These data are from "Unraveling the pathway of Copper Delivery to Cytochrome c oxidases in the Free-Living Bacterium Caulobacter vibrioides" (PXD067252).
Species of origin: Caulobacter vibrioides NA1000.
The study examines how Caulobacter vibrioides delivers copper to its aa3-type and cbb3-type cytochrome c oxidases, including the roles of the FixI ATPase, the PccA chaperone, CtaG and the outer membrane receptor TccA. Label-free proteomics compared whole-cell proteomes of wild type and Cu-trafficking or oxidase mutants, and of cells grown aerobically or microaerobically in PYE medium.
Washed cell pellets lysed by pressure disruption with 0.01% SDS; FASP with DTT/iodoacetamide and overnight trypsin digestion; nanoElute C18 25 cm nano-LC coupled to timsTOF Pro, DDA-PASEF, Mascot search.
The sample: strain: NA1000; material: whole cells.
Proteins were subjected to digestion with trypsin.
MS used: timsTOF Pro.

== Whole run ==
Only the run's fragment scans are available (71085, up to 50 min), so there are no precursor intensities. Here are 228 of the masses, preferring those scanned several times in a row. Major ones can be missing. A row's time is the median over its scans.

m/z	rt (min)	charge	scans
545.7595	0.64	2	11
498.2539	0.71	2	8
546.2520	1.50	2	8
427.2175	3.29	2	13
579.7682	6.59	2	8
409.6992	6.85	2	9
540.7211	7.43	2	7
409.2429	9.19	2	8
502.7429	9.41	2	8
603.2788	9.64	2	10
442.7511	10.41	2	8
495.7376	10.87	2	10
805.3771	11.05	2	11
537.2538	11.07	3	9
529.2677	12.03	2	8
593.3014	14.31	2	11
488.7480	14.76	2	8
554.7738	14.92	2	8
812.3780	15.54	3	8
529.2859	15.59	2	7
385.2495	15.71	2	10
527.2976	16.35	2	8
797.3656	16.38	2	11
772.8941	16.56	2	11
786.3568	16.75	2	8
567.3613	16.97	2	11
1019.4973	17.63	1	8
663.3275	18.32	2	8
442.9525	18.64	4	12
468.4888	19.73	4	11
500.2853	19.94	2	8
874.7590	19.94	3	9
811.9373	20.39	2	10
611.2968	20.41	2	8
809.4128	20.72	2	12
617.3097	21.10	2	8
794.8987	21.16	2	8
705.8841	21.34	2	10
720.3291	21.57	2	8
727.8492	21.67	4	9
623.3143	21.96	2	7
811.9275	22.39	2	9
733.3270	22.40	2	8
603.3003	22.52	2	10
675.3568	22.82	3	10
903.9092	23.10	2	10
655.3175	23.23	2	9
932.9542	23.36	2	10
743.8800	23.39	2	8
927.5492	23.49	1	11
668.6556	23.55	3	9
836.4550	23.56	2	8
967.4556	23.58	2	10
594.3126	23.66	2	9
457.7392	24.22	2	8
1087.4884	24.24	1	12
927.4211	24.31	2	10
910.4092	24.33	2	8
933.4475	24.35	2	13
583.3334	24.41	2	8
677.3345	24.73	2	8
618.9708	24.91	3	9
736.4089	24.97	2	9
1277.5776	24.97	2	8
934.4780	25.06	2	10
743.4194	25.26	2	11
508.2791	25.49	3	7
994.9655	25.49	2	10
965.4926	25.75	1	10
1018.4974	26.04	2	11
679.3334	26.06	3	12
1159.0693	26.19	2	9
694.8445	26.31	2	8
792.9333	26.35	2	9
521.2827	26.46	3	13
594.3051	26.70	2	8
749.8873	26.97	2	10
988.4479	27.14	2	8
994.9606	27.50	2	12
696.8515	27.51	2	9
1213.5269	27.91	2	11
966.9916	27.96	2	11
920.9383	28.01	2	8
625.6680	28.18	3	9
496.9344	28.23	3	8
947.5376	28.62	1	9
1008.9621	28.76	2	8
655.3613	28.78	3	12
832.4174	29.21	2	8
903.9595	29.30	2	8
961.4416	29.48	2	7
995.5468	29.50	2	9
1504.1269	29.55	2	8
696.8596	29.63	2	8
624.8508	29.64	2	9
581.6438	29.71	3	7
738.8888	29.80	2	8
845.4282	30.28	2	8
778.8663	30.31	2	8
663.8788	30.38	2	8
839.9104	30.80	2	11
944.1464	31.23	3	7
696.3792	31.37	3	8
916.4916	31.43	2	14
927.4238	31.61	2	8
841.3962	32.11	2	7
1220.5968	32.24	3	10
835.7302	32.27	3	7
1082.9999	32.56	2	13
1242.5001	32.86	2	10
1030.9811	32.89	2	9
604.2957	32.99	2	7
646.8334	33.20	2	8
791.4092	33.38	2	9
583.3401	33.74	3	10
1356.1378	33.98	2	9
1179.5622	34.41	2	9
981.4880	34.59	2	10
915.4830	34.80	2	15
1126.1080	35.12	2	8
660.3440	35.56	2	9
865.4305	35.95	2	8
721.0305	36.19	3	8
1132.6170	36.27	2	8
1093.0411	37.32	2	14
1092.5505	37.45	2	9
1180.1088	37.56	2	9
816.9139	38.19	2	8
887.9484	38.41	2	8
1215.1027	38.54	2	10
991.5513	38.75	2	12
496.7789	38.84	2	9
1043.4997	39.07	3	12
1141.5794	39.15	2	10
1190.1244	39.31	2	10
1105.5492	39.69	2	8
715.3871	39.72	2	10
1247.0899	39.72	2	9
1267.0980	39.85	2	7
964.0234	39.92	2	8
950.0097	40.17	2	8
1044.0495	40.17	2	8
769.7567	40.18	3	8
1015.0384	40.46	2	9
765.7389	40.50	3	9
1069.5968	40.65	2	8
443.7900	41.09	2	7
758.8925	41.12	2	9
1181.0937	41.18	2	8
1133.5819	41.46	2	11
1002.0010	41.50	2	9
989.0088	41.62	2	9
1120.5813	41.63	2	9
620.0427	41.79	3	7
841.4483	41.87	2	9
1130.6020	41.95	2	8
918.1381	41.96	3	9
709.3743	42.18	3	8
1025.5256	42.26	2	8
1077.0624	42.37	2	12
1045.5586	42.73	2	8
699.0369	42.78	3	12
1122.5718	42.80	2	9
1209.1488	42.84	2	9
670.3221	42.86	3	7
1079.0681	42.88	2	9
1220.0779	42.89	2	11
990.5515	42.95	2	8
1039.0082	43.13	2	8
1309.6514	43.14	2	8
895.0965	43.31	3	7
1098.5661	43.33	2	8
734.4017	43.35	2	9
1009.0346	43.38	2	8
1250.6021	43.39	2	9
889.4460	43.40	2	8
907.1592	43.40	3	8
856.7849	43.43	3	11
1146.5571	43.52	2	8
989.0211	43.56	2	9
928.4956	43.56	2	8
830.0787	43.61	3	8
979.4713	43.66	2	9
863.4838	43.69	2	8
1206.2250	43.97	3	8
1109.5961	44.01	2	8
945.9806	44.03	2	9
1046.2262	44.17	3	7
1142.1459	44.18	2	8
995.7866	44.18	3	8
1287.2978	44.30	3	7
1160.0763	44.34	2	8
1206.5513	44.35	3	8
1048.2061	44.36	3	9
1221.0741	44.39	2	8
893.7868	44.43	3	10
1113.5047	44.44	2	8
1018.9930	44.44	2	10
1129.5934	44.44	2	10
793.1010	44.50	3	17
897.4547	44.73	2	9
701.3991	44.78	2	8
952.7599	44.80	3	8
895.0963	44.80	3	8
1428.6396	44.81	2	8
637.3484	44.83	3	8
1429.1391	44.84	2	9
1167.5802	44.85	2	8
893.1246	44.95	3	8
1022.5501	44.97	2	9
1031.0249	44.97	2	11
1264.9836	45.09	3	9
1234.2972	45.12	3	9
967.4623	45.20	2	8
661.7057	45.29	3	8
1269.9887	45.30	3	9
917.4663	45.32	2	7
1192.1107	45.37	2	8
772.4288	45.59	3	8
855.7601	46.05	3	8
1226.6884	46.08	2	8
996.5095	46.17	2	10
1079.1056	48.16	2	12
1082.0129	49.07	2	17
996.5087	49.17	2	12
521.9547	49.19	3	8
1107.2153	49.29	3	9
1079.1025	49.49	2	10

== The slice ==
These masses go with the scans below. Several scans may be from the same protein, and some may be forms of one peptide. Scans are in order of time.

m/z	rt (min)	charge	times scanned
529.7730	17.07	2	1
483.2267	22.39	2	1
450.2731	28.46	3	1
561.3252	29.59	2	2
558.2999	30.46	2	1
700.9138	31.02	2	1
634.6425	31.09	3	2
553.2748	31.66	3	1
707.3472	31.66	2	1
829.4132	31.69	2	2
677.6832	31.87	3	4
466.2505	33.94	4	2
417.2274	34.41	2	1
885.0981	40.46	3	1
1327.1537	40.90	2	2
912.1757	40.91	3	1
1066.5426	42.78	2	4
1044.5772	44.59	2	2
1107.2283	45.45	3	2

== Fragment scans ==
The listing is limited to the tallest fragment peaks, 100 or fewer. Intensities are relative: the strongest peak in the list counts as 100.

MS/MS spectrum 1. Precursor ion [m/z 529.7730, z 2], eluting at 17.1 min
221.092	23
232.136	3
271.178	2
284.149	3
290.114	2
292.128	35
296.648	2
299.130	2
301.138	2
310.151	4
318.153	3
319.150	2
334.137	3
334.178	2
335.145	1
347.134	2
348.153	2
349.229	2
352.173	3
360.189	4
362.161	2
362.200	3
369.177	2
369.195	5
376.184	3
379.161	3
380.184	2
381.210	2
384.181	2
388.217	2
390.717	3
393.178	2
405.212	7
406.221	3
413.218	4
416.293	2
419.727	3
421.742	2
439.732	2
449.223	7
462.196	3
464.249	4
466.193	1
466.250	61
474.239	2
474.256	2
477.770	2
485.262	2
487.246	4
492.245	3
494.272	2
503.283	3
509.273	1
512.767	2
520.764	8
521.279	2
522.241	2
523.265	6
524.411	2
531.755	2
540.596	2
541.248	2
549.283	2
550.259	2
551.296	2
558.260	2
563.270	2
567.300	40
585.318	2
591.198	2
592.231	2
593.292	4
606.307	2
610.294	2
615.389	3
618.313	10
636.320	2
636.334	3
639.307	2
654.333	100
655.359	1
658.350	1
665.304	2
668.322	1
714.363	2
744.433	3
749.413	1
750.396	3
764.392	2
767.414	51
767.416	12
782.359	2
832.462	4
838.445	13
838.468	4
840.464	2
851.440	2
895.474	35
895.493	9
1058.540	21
Proposed sequence: YGALSTPHGR (near certain)
Peak identities: 369.195 y3 | 466.250 y4 | 567.300 y5 | 284.149 y5 2+ | 654.333 y6 | 767.416 y7 | 838.445 y8 | 419.727 y8 2+ | 895.474 y9 | 221.092 b2 | 292.128 b3 | 405.212 b4 | 492.245 b5 | 593.292 b6 | 352.173 y3-NH3 | 449.223 y4-NH3 | 549.283 y5-H2O | 636.320 y6-H2O | 749.413 y7-H2O | 750.396 y7-NH3 | 439.732 y9-NH3 2+ | 474.239 b5-H2O | 464.249 a5 | 520.764 prec-H2O 2+ | 1058.540 prec

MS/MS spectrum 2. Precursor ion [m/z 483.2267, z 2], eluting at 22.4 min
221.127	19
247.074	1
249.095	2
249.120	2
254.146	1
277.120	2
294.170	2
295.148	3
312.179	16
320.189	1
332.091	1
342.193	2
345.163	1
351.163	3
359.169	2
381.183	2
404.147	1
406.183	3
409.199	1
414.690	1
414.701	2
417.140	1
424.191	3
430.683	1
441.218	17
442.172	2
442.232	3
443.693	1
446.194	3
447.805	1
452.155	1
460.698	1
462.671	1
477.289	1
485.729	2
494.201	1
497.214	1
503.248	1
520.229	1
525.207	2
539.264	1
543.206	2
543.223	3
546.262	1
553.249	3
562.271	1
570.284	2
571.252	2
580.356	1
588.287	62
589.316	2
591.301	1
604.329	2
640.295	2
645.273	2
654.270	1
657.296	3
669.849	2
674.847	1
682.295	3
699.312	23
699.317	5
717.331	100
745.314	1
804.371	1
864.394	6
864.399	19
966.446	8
Proposed sequence: TFEFEHR (near certain)
Peak identities: 312.179 y2 | 441.218 y3 | 588.287 y4 | 717.331 y5 | 359.169 y5 2+ | 864.399 y6 | 249.120 b2 | 654.270 b5 | 295.148 y2-NH3 | 424.191 y3-NH3 | 570.284 y4-H2O | 699.317 y5-H2O | 221.127 a2 | 277.120 internal FE

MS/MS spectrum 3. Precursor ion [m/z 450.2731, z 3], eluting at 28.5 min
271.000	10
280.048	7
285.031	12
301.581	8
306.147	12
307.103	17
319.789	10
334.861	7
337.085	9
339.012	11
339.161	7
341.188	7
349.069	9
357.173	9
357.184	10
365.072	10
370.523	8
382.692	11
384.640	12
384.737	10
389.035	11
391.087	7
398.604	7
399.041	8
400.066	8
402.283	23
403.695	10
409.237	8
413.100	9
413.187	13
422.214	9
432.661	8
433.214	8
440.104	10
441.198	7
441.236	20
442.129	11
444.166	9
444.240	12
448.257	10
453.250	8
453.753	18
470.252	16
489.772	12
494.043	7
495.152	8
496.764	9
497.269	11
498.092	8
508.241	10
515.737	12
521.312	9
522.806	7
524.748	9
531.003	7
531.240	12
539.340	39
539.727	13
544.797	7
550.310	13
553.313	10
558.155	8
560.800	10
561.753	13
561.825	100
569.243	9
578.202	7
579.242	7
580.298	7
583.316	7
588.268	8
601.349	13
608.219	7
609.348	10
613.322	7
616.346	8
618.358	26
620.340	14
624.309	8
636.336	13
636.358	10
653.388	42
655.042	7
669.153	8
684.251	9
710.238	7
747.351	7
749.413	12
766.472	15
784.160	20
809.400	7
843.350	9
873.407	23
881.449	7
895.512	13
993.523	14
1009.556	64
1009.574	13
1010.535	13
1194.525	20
Proposed sequence: LLINELNHRVK (near certain)
Peak identities: 402.283 y3 | 539.340 y4 | 653.388 y5 | 766.472 y6 | 895.512 y7 | 448.257 y7 2+ | 1009.556 y8 | 561.825 y9 2+ | 618.358 y10 2+ | 636.358 y5-NH3 | 496.764 y8-NH3 2+ | 553.313 y9-NH3 2+ | 497.269 y8-NH3 2+ iso1

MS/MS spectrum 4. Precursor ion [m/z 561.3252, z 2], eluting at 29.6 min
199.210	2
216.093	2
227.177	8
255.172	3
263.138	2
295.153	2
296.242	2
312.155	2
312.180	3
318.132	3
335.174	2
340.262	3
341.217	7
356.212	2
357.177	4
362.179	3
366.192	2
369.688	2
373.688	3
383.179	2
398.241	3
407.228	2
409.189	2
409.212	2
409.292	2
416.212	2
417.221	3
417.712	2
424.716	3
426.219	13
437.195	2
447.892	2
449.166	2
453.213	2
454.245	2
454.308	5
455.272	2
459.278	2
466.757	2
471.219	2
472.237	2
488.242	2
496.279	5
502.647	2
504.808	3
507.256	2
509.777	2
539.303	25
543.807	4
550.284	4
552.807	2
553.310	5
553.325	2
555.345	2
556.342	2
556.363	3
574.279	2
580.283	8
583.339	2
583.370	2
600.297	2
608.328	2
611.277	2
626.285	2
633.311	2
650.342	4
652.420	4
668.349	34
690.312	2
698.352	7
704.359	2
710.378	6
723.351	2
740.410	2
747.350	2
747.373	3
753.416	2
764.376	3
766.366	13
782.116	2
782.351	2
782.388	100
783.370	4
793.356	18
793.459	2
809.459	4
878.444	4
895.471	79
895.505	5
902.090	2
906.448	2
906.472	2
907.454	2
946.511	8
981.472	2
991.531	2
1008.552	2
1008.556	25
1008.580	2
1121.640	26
Compared with scan 3, the neutral mass is about 227.16 Da lighter. Shifted by that mass: that scan's y4 to 312.180 (y2 here), y5 to 426.219 (y3 here), y6 to 539.303 (y4 here), y7 to 668.349 (y5 here), y8 to 782.388 (y6 here).
Proposed sequence: LLINELNHR (near certain)
Peak identities: 312.180 y2 | 426.219 y3 | 539.303 y4 | 668.349 y5 | 782.388 y6 | 895.471 y7 | 1008.556 y8 | 227.177 b2 | 340.262 b3 | 454.308 b4 | 583.339 b5 | 295.153 y2-NH3 | 409.189 y3-NH3 | 650.342 y5-H2O | 764.376 y6-H2O | 383.179 y6-NH3 2+ | 878.444 y7-NH3 | 991.531 y8-NH3 | 496.279 y8-NH3 2+ | 793.459 b7-NH3 | 555.345 a5 | 552.807 prec-NH3 2+ | 1121.640 prec | 341.217 internal LIN | 357.177 internal INE | 471.219 internal NELN

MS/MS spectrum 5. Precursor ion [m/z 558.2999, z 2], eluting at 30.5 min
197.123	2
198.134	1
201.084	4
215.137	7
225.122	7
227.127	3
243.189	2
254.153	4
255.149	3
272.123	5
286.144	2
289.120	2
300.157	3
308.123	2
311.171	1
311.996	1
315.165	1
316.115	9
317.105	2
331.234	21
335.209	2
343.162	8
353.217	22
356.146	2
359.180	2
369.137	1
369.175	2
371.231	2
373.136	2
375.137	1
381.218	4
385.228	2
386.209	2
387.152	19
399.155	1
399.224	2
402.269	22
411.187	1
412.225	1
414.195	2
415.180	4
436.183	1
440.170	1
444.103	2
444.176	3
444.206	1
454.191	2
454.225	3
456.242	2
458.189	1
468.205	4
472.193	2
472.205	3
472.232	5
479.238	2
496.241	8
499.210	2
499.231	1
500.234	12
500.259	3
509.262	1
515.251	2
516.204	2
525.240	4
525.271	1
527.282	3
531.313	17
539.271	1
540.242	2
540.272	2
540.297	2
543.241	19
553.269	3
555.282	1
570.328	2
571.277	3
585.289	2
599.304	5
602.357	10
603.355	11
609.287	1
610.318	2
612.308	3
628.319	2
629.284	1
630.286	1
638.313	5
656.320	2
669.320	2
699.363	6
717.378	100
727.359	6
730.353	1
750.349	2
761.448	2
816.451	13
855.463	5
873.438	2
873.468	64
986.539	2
Proposed sequence: ELGVDAEAIAK (near certain)
Peak identities: 331.234 y3 | 402.269 y4 | 531.313 y5 | 602.357 y6 | 717.378 y7 | 816.451 y8 | 873.468 y9 | 986.539 y10 | 300.157 b3 | 399.224 b4 | 585.289 b6 | 699.363 y7-H2O | 855.463 y9-H2O | 225.122 b2-H2O | 381.218 b4-H2O | 496.241 b5-H2O | 215.137 a2 | 371.231 a4 | 272.123 internal GVD | 316.115 internal DAE | 343.162 internal GVDA | 387.152 internal DAEA | 415.180 internal VDAE

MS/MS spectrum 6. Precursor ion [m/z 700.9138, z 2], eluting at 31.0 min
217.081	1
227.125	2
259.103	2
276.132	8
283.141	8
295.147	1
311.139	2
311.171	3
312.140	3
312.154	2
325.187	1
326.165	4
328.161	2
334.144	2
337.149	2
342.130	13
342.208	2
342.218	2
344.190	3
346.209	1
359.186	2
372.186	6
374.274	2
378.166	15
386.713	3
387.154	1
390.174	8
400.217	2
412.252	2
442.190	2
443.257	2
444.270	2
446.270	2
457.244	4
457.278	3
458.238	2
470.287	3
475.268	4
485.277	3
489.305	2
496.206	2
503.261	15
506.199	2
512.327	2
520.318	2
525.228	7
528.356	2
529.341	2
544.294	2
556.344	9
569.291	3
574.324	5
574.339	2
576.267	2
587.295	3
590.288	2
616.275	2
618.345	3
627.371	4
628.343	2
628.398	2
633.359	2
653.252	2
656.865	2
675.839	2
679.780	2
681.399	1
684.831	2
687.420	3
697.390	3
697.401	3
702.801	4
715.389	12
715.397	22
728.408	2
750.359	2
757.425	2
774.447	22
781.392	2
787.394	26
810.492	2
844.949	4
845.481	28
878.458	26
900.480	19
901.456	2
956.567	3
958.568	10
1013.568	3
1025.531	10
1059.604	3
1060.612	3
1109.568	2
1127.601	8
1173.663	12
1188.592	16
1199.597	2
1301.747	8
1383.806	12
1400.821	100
Proposed sequence: VKNTLASIQSIAR (near certain)
Peak identities: 446.270 y4 | 574.324 y5 | 687.420 y6 | 774.447 y7 | 845.481 y8 | 958.568 y9 | 1059.604 y10 | 1173.663 y11 | 1301.747 y12 | 342.218 b3 | 443.257 b4 | 556.344 b5 | 627.371 b6 | 757.425 y7-NH3 | 325.187 b3-NH3 | 697.390 b7-NH3 | 1400.821 prec | 1060.612 y10 iso1
Probably mixed in: DVYFYPEDVKK [z=2] - 374.274 y3 | 378.166 b3 | 489.305 y4 | 525.228 b4 | 618.345 y5 | 715.397 y6 | 878.458 y7 | 1025.531 y8 | 1188.592 y9

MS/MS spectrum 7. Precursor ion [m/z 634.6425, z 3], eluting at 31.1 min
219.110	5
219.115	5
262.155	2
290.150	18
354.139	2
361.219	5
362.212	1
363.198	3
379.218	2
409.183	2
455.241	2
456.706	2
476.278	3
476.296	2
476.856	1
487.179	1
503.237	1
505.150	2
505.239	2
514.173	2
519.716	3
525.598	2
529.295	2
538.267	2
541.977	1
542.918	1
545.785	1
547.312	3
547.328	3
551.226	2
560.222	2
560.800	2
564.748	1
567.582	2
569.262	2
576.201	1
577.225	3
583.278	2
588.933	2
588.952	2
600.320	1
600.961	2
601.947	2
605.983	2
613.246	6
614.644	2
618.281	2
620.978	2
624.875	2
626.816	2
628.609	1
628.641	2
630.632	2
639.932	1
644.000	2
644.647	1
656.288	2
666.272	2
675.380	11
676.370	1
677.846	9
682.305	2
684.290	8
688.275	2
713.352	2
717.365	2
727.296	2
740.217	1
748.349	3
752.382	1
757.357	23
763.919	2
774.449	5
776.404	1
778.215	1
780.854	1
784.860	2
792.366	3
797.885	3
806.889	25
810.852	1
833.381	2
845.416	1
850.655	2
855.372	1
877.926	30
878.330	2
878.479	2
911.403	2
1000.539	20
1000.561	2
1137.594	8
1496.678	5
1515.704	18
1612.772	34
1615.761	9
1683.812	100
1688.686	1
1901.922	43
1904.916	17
Proposed sequence: FAAVC(+57.02)TDHPEVQALTSR (near certain)
Peak identities: 262.155 y2 | 363.198 y3 | 476.278 y4 | 547.328 y5 | 675.380 y6 | 774.449 y7 | 1000.539 y9 | 1137.594 y10 | 626.816 y11 2+ | 757.357 y13 2+ | 1612.772 y14 | 806.889 y14 2+ | 538.267 y14 3+ | 1683.812 y15 | 877.926 y16 2+ | 219.115 b2 | 290.150 b3 | 564.748 b10 2+ | 379.218 y7-NH3 2+ | 560.800 y10-NH3 2+ | 1496.678 y13-NH3 | 748.349 y13-H2O 2+ | 797.885 y14-H2O 2+ | 628.641 prec-H2O 3+ | 1901.922 prec | 354.139 internal TDH | 514.173 internal C(+57.02)TDH

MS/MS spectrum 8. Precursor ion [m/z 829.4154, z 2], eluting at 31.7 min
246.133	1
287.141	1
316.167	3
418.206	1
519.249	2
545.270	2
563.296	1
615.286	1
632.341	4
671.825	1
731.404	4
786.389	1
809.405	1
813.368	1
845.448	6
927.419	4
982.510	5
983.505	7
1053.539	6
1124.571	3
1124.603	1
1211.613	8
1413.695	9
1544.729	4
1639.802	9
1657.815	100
Proposed sequence: LMAMSAAHNVLTNER (near certain)
Peak identities: 418.206 y3 | 519.249 y4 | 632.341 y5 | 731.404 y6 | 845.448 y7 | 982.510 y8 | 1053.539 y9 | 1124.571 y10 | 1211.613 y11 | 671.825 y12 2+ | 1413.695 y13 | 1544.729 y14 | 316.167 b3 | 813.368 b8 | 927.419 b9 | 1657.815 prec

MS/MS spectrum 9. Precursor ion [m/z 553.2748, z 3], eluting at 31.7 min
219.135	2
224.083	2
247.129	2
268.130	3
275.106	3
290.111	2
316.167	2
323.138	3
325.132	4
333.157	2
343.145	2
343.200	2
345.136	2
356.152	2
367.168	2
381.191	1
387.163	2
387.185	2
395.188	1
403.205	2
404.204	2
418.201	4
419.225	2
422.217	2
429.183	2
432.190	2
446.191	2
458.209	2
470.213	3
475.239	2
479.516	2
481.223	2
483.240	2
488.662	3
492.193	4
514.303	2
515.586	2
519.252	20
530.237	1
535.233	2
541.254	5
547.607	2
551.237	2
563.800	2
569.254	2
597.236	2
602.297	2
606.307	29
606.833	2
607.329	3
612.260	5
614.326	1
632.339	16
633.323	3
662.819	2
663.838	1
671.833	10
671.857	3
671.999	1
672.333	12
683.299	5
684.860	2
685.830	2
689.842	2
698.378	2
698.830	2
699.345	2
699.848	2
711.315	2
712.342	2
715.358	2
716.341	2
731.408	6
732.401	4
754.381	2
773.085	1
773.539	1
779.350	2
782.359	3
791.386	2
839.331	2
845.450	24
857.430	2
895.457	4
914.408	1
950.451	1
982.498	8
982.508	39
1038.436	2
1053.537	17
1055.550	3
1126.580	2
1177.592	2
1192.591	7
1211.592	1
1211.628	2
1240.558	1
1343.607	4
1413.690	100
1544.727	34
The same neutral mass as scan 8, in a different charge state and at about the same time. Recurring here: scan 8's y6, y7, y8, y9, y11, y12 2+, y13 and y14.
Proposed sequence: LMAMSAAHNVLTNER (near certain)
Peak identities: 418.201 y3 | 519.252 y4 | 632.339 y5 | 731.408 y6 | 845.450 y7 | 982.508 y8 | 1053.537 y9 | 1211.628 y11 | 606.307 y11 2+ | 671.833 y12 2+ | 1413.690 y13 | 1544.727 y14 | 515.586 y14 3+ | 316.167 b3 | 614.326 y5-H2O | 483.240 y8-NH3 2+ | 662.819 y12-H2O 2+ | 698.830 y13-NH3 2+ | 547.607 prec-NH3 3+ | 422.217 internal AHNV | 672.333 y12 2+ iso1

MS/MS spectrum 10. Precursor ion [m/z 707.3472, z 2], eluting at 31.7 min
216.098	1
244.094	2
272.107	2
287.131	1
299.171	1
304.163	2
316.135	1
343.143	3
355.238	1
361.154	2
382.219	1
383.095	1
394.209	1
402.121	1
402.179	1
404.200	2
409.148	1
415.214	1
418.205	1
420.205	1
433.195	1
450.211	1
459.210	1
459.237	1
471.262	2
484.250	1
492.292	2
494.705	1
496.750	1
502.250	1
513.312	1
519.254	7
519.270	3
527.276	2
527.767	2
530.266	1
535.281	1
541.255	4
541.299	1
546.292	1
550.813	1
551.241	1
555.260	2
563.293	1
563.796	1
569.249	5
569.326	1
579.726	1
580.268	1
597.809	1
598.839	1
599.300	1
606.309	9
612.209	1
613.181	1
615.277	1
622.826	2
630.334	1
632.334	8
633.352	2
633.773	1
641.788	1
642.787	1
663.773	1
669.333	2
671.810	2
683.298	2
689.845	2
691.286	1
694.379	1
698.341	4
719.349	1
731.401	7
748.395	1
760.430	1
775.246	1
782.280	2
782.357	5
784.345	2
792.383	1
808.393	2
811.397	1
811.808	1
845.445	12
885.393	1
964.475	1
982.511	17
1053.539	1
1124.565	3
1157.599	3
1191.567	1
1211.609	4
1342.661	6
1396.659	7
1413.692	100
Relative to scan 9, the neutral mass is about 244.12 Da lighter. Shared peaks include that scan's y4, y5, y6, y7, y8, y9, y11 and y11 2+.
Proposed sequence: AMSAAHNVLTNER (near certain)
Peak identities: 304.163 y2 | 418.205 y3 | 519.254 y4 | 632.334 y5 | 731.401 y6 | 845.445 y7 | 982.511 y8 | 1053.539 y9 | 527.276 y9 2+ | 1124.565 y10 | 1211.609 y11 | 606.309 y11 2+ | 1342.661 y12 | 361.154 b4 | 569.249 b6 | 683.298 b7 | 782.357 b8 | 287.131 y2-NH3 | 272.107 b3-H2O | 343.143 b4-H2O | 551.241 b6-H2O | 541.255 a6 | 698.341 prec-H2O 2+ | 1413.692 prec

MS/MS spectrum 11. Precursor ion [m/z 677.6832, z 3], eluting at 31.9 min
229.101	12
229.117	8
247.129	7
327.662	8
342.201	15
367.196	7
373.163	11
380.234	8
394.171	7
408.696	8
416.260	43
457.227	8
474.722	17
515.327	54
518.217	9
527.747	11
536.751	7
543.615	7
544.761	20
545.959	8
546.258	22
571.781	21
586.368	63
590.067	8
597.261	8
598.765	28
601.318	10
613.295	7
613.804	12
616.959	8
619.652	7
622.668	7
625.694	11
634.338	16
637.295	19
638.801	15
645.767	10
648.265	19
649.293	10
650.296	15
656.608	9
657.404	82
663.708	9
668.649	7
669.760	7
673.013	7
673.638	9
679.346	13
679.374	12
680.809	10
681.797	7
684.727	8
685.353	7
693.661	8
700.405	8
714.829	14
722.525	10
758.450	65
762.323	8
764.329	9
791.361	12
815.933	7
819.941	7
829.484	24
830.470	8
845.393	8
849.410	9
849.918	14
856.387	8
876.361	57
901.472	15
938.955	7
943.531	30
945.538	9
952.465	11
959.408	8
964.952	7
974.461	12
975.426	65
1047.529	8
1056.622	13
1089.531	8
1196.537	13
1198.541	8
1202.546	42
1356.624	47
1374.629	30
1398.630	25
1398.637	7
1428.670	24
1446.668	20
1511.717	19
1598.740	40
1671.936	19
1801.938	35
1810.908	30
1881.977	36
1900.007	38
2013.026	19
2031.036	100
Proposed sequence: MPMAGHHNVLNATAAVAVAR (near certain)
Peak identities: 416.260 y4 | 515.327 y5 | 586.368 y6 | 657.404 y7 | 758.450 y8 | 829.484 y9 | 943.531 y10 | 1056.622 y11 | 1671.936 y17 | 1900.007 y19 | 229.101 b2 | 762.323 b7 | 876.361 b8 | 975.426 b9 | 544.761 b10 2+ | 1202.546 b11 | 637.295 b12 2+ | 1374.629 b13 | 1881.977 y19-H2O | 1356.624 b13-H2O | 1428.670 b14-NH3 | 714.829 b14-NH3 2+ | 1598.740 b16-NH3 | 2031.036 prec

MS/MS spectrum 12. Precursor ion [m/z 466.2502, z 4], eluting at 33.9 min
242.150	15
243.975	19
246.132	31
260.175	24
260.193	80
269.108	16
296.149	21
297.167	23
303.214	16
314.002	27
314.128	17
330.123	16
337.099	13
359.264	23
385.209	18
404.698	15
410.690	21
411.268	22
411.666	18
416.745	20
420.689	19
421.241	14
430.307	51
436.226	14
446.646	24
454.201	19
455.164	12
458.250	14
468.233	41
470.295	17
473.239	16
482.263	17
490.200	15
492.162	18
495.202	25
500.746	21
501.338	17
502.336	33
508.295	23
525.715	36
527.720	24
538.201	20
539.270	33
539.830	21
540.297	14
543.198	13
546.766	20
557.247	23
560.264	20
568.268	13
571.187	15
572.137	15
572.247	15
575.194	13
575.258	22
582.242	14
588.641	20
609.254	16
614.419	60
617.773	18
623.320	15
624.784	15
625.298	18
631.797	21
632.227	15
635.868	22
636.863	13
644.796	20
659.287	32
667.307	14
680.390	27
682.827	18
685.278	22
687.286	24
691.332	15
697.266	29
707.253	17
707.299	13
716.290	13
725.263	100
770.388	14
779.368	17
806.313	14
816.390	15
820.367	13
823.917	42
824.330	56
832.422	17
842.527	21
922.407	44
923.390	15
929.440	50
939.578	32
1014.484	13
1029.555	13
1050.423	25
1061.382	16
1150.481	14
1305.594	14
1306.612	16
Proposed sequence: VVDDYGHHPVEIAAVLK (near certain)
Peak identities: 260.193 y2 | 359.264 y3 | 430.307 y4 | 501.338 y5 | 614.419 y6 | 842.527 y8 | 939.578 y9 | 470.295 y9 2+ | 635.868 y12 2+ | 832.422 y15 2+ | 923.390 b8 | 560.264 b10 2+ | 624.784 b11 2+ | 823.917 y15-NH3 2+

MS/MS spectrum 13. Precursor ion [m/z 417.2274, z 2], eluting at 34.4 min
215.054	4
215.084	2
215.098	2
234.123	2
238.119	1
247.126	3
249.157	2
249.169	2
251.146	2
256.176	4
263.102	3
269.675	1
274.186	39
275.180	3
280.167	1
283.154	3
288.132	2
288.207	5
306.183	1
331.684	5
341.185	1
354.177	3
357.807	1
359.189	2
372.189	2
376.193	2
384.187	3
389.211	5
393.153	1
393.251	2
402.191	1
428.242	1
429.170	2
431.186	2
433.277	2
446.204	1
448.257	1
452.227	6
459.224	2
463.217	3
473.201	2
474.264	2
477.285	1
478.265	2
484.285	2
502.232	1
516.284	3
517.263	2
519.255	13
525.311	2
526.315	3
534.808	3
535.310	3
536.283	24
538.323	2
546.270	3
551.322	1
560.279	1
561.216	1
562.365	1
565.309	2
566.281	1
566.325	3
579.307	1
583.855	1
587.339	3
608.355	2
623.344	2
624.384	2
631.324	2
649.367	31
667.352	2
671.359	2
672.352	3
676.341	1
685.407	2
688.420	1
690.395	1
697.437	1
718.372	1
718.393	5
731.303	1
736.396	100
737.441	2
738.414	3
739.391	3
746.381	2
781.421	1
Proposed sequence: PSLFDVR (near certain)
Peak identities: 274.186 y2 | 389.211 y3 | 536.283 y4 | 649.367 y5 | 736.396 y6 | 560.279 b5 | 256.176 y2-H2O | 372.189 y3-NH3 | 519.255 y4-NH3 | 718.393 y6-H2O | 280.167 b3-H2O | 263.102 internal FD | 463.217 internal SLFD

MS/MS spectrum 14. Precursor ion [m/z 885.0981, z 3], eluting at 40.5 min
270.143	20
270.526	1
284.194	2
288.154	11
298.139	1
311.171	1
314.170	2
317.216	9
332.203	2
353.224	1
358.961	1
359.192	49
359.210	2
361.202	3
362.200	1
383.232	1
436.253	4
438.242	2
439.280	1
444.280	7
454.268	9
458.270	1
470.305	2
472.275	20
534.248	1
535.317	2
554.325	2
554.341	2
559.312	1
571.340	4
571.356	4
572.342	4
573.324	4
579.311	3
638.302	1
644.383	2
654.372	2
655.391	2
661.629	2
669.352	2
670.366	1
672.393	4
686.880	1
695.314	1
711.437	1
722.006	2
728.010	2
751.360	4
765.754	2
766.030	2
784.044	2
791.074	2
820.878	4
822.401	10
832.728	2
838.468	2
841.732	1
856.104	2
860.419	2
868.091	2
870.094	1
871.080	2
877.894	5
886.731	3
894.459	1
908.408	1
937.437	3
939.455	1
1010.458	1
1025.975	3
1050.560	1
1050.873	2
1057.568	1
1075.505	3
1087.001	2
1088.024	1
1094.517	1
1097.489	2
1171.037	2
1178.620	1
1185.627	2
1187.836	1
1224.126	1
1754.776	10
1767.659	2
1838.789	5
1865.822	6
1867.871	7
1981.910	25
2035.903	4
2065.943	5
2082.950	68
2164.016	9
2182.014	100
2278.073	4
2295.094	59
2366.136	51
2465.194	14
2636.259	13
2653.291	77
Proposed sequence: STVAIVTNIDAEHLDHWGDFDAVK (near certain)
Peak identities: 317.216 y3 | 579.311 y5 | 751.360 y7 | 937.437 y8 | 1754.776 y15 | 877.894 y15 2+ | 1867.871 y16 | 1981.910 y17 | 2082.950 y18 | 2182.014 y19 | 2295.094 y20 | 2366.136 y21 | 2465.194 y22 | 822.401 y22 3+ | 288.154 b3 | 359.192 b4 | 472.275 b5 | 571.340 b6 | 672.393 b7 | 2065.943 y18-NH3 | 2164.016 y19-H2O | 2278.073 y20-NH3 | 270.143 b3-H2O | 454.268 b5-H2O | 654.372 b7-H2O | 444.280 a5 | 2653.291 prec | 284.194 internal VAI

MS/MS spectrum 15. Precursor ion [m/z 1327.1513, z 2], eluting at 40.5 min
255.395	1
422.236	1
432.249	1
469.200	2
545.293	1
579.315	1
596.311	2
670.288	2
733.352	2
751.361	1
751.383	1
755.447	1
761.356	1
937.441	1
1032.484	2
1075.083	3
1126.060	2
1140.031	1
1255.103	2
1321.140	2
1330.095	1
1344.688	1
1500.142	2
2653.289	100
Same neutral mass as scan 14, in a different charge state and at about the same time. Recurring here: scan 14's y5, y7 and y8.
Proposed sequence: STVAIVTNIDAEHLDHWGDFDAVK (toss-up)
Peak identities: 432.249 y4 | 579.315 y5 | 751.361 y7 | 937.441 y8 | 733.352 y7-H2O | 2653.289 prec

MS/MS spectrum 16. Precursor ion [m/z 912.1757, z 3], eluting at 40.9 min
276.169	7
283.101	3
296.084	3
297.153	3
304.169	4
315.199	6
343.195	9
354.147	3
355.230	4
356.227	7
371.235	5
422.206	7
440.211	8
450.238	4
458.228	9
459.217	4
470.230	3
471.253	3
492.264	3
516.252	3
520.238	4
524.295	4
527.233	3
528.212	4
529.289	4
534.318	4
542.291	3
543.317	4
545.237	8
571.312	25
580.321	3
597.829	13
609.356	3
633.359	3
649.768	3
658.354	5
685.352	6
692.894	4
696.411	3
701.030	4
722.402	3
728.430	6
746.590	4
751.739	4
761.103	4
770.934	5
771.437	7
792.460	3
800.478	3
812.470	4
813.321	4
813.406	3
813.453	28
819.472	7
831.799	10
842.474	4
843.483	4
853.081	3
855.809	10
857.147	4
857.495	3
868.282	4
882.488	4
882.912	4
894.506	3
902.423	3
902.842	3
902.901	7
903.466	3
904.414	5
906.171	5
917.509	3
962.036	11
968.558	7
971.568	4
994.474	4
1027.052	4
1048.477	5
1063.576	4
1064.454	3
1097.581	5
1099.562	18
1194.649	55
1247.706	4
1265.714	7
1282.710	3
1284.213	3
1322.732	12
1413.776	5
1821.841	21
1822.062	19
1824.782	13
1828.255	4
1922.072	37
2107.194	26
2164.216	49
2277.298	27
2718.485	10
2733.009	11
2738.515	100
Proposed sequence: GLATDLGGKPELLFKPEGVEAQLPVR (near certain)
Peak identities: 371.235 y3 | 812.470 y7 | 968.558 y9 | 1097.581 y10 | 1194.649 y11 | 597.829 y11 2+ | 1322.732 y12 | 1922.072 y17 | 2107.194 y19 | 2164.216 y20 | 2277.298 y21 | 831.799 y23 3+ | 1282.710 y24 2+ | 343.195 b4 | 458.228 b5 | 571.312 b6 | 685.352 b8 | 813.453 b9 | 1265.714 b13 | 633.359 b13 2+ | 770.934 b15 2+ | 819.472 b16 2+ | 962.036 b19 2+ | 894.506 y8-NH3 | 440.211 b5-H2O | 1247.706 b13-H2O | 543.317 a6 | 906.171 prec-H2O 3+ | 276.169 internal FK | 356.227 internal LGGK | 728.430 internal PELLFK | 771.437 b15 2+ iso1

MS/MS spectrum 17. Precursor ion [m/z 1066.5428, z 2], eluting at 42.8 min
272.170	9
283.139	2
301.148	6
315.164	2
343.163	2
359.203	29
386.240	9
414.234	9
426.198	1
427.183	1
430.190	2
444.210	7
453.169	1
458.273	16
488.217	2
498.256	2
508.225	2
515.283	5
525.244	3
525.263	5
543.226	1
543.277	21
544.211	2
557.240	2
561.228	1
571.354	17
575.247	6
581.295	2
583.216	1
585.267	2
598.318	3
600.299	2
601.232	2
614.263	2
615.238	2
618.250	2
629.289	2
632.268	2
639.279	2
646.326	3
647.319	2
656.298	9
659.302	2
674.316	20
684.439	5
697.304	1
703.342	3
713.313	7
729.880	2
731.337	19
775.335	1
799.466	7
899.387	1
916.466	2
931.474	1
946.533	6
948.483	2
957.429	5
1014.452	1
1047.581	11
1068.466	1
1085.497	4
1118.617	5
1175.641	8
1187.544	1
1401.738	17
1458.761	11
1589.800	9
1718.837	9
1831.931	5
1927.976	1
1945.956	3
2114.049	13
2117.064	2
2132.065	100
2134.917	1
Proposed sequence: VSNIEMGPEGATFDIIVSPR (near certain)
Peak identities: 272.170 y2 | 359.203 y3 | 458.273 y4 | 571.354 y5 | 684.439 y6 | 799.466 y7 | 946.533 y8 | 1047.581 y9 | 1118.617 y10 | 1175.641 y11 | 1401.738 y13 | 1458.761 y14 | 729.880 y14 2+ | 1589.800 y15 | 1718.837 y16 | 1831.931 y17 | 916.466 y17 2+ | 1945.956 y18 | 301.148 b3 | 414.234 b4 | 543.277 b5 | 674.316 b6 | 731.337 b7 | 957.429 b9 | 1014.452 b10 | 1085.497 b11 | 283.139 b3-H2O | 525.263 b5-H2O | 656.298 b6-H2O | 1068.466 b11-NH3 | 386.240 a4 | 515.283 a5 | 646.326 a6 | 703.342 a7 | 2132.065 prec | 315.164 internal SNI | 444.210 internal SNIE | 488.217 internal NIEM

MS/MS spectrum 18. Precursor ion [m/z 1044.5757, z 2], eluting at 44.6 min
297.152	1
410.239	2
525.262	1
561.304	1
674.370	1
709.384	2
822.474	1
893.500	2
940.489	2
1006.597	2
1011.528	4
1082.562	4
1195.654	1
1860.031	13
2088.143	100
Proposed sequence: VEPGAALALALAAHELGTNAAK (very likely)
Peak identities: 561.304 y6 | 674.370 y7 | 940.489 y9 | 1011.528 y10 | 1082.562 y11 | 1195.654 y12 | 1860.031 y20 | 525.262 b6 | 709.384 b8 | 822.474 b9 | 893.500 b10 | 1006.597 b11 | 2088.143 prec | 410.239 internal PGAAL

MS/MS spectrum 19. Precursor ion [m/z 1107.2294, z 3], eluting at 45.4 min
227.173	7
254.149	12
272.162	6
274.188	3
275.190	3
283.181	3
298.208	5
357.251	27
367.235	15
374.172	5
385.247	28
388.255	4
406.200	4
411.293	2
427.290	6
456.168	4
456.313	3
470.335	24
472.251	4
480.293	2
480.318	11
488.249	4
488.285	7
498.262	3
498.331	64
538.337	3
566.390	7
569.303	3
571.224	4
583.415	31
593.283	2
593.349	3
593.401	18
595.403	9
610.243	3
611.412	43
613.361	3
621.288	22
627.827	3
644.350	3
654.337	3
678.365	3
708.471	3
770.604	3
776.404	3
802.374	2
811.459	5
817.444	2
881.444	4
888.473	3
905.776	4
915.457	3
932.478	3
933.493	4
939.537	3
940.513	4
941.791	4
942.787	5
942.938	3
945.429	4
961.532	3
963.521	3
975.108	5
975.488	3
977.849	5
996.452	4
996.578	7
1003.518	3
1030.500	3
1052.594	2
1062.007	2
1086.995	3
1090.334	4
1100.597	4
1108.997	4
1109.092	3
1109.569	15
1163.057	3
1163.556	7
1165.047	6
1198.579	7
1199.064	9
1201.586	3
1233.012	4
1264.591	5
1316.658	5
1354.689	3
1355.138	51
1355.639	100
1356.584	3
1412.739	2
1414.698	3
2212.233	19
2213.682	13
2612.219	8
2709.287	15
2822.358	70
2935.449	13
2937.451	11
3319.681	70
Proposed sequence: LSALILPSEAGEGGAEDAALFSSSGRPSLFDVR (very likely)
Peak identities: 274.188 y2 | 654.337 y12 2+ | 1163.057 y23 2+ | 1198.579 y24 2+ | 2612.219 y26 | 2709.287 y27 | 1355.138 y27 2+ | 2822.358 y28 | 2935.449 y29 | 272.162 b3 | 385.247 b4 | 498.331 b5 | 611.412 b6 | 708.471 b7 | 1052.594 b11 | 254.149 b3-H2O | 367.235 b4-H2O | 480.318 b5-H2O | 593.401 b6-H2O | 357.251 a4 | 470.335 a5 | 583.415 a6 | 3319.681 prec | 1163.556 y23 2+ iso1 | 1355.639 y27 2+ iso1

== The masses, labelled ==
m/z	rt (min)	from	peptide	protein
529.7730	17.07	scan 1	YGALSTPHGR	histidine kinase (A0A0H3CBI6)
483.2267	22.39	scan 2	TFEFEHR	histidine kinase (A0A0H3CBI6)
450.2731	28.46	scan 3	LLINELNHRVK	histidine kinase (A0A0H3CBI6)
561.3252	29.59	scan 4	LLINELNHR	histidine kinase (A0A0H3CBI6)
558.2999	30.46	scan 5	ELGVDAEAIAK	murC
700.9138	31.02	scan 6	VKNTLASIQSIAR	histidine kinase (A0A0H3CBI6)
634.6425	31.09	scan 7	FAAVC(+57.02)TDHPEVQALTSR	murC
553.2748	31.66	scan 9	LMAMSAAHNVLTNER	histidine kinase (A0A0H3CBI6)
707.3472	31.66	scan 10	AMSAAHNVLTNER	histidine kinase (A0A0H3CBI6)
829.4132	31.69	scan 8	LMAMSAAHNVLTNER	histidine kinase (A0A0H3CBI6)
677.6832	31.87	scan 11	MPMAGHHNVLNATAAVAVAR	murC
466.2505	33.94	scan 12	VVDDYGHHPVEIAAVLK	murC
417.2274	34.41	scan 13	PSLFDVR	histidine kinase (A0A0H3CBI6)
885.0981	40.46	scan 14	STVAIVTNIDAEHLDHWGDFDAVK	murC
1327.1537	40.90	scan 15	STVAIVTNIDAEHLDHWGDFDAVK (uncertain)	murC, if the peptide is right
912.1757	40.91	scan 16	GLATDLGGKPELLFKPEGVEAQLPVR	histidine kinase (A0A0H3CBI6)
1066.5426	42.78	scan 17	VSNIEMGPEGATFDIIVSPR	murC
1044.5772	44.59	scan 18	VEPGAALALALAAHELGTNAAK	histidine kinase (A0A0H3CBI6)
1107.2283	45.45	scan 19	LSALILPSEAGEGGAEDAALFSSSGRPSLFDVR	histidine kinase (A0A0H3CBI6)

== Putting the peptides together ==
- Scans 1, 2, 3, 4, 6, 8, 9, 10, 13, 16, 18 and 19: 11 peptides of histidine kinase (CCNA_03143, A0A0H3CBI6). These scans cover residues 50-82, 205-211, 384-405, 425-439, 474-505 and 546-571 of its 589 residues.
- Scans 5, 7, 11, 12, 14 and 17: 6 peptides of UDP-N-acetylmuramate--L-alanine ligase (murC, B8H086). These scans cover residues 180-203, 218-234, 253-272, 284-314 and 337-353 of its 473 residues. Scan 15 may belong here too.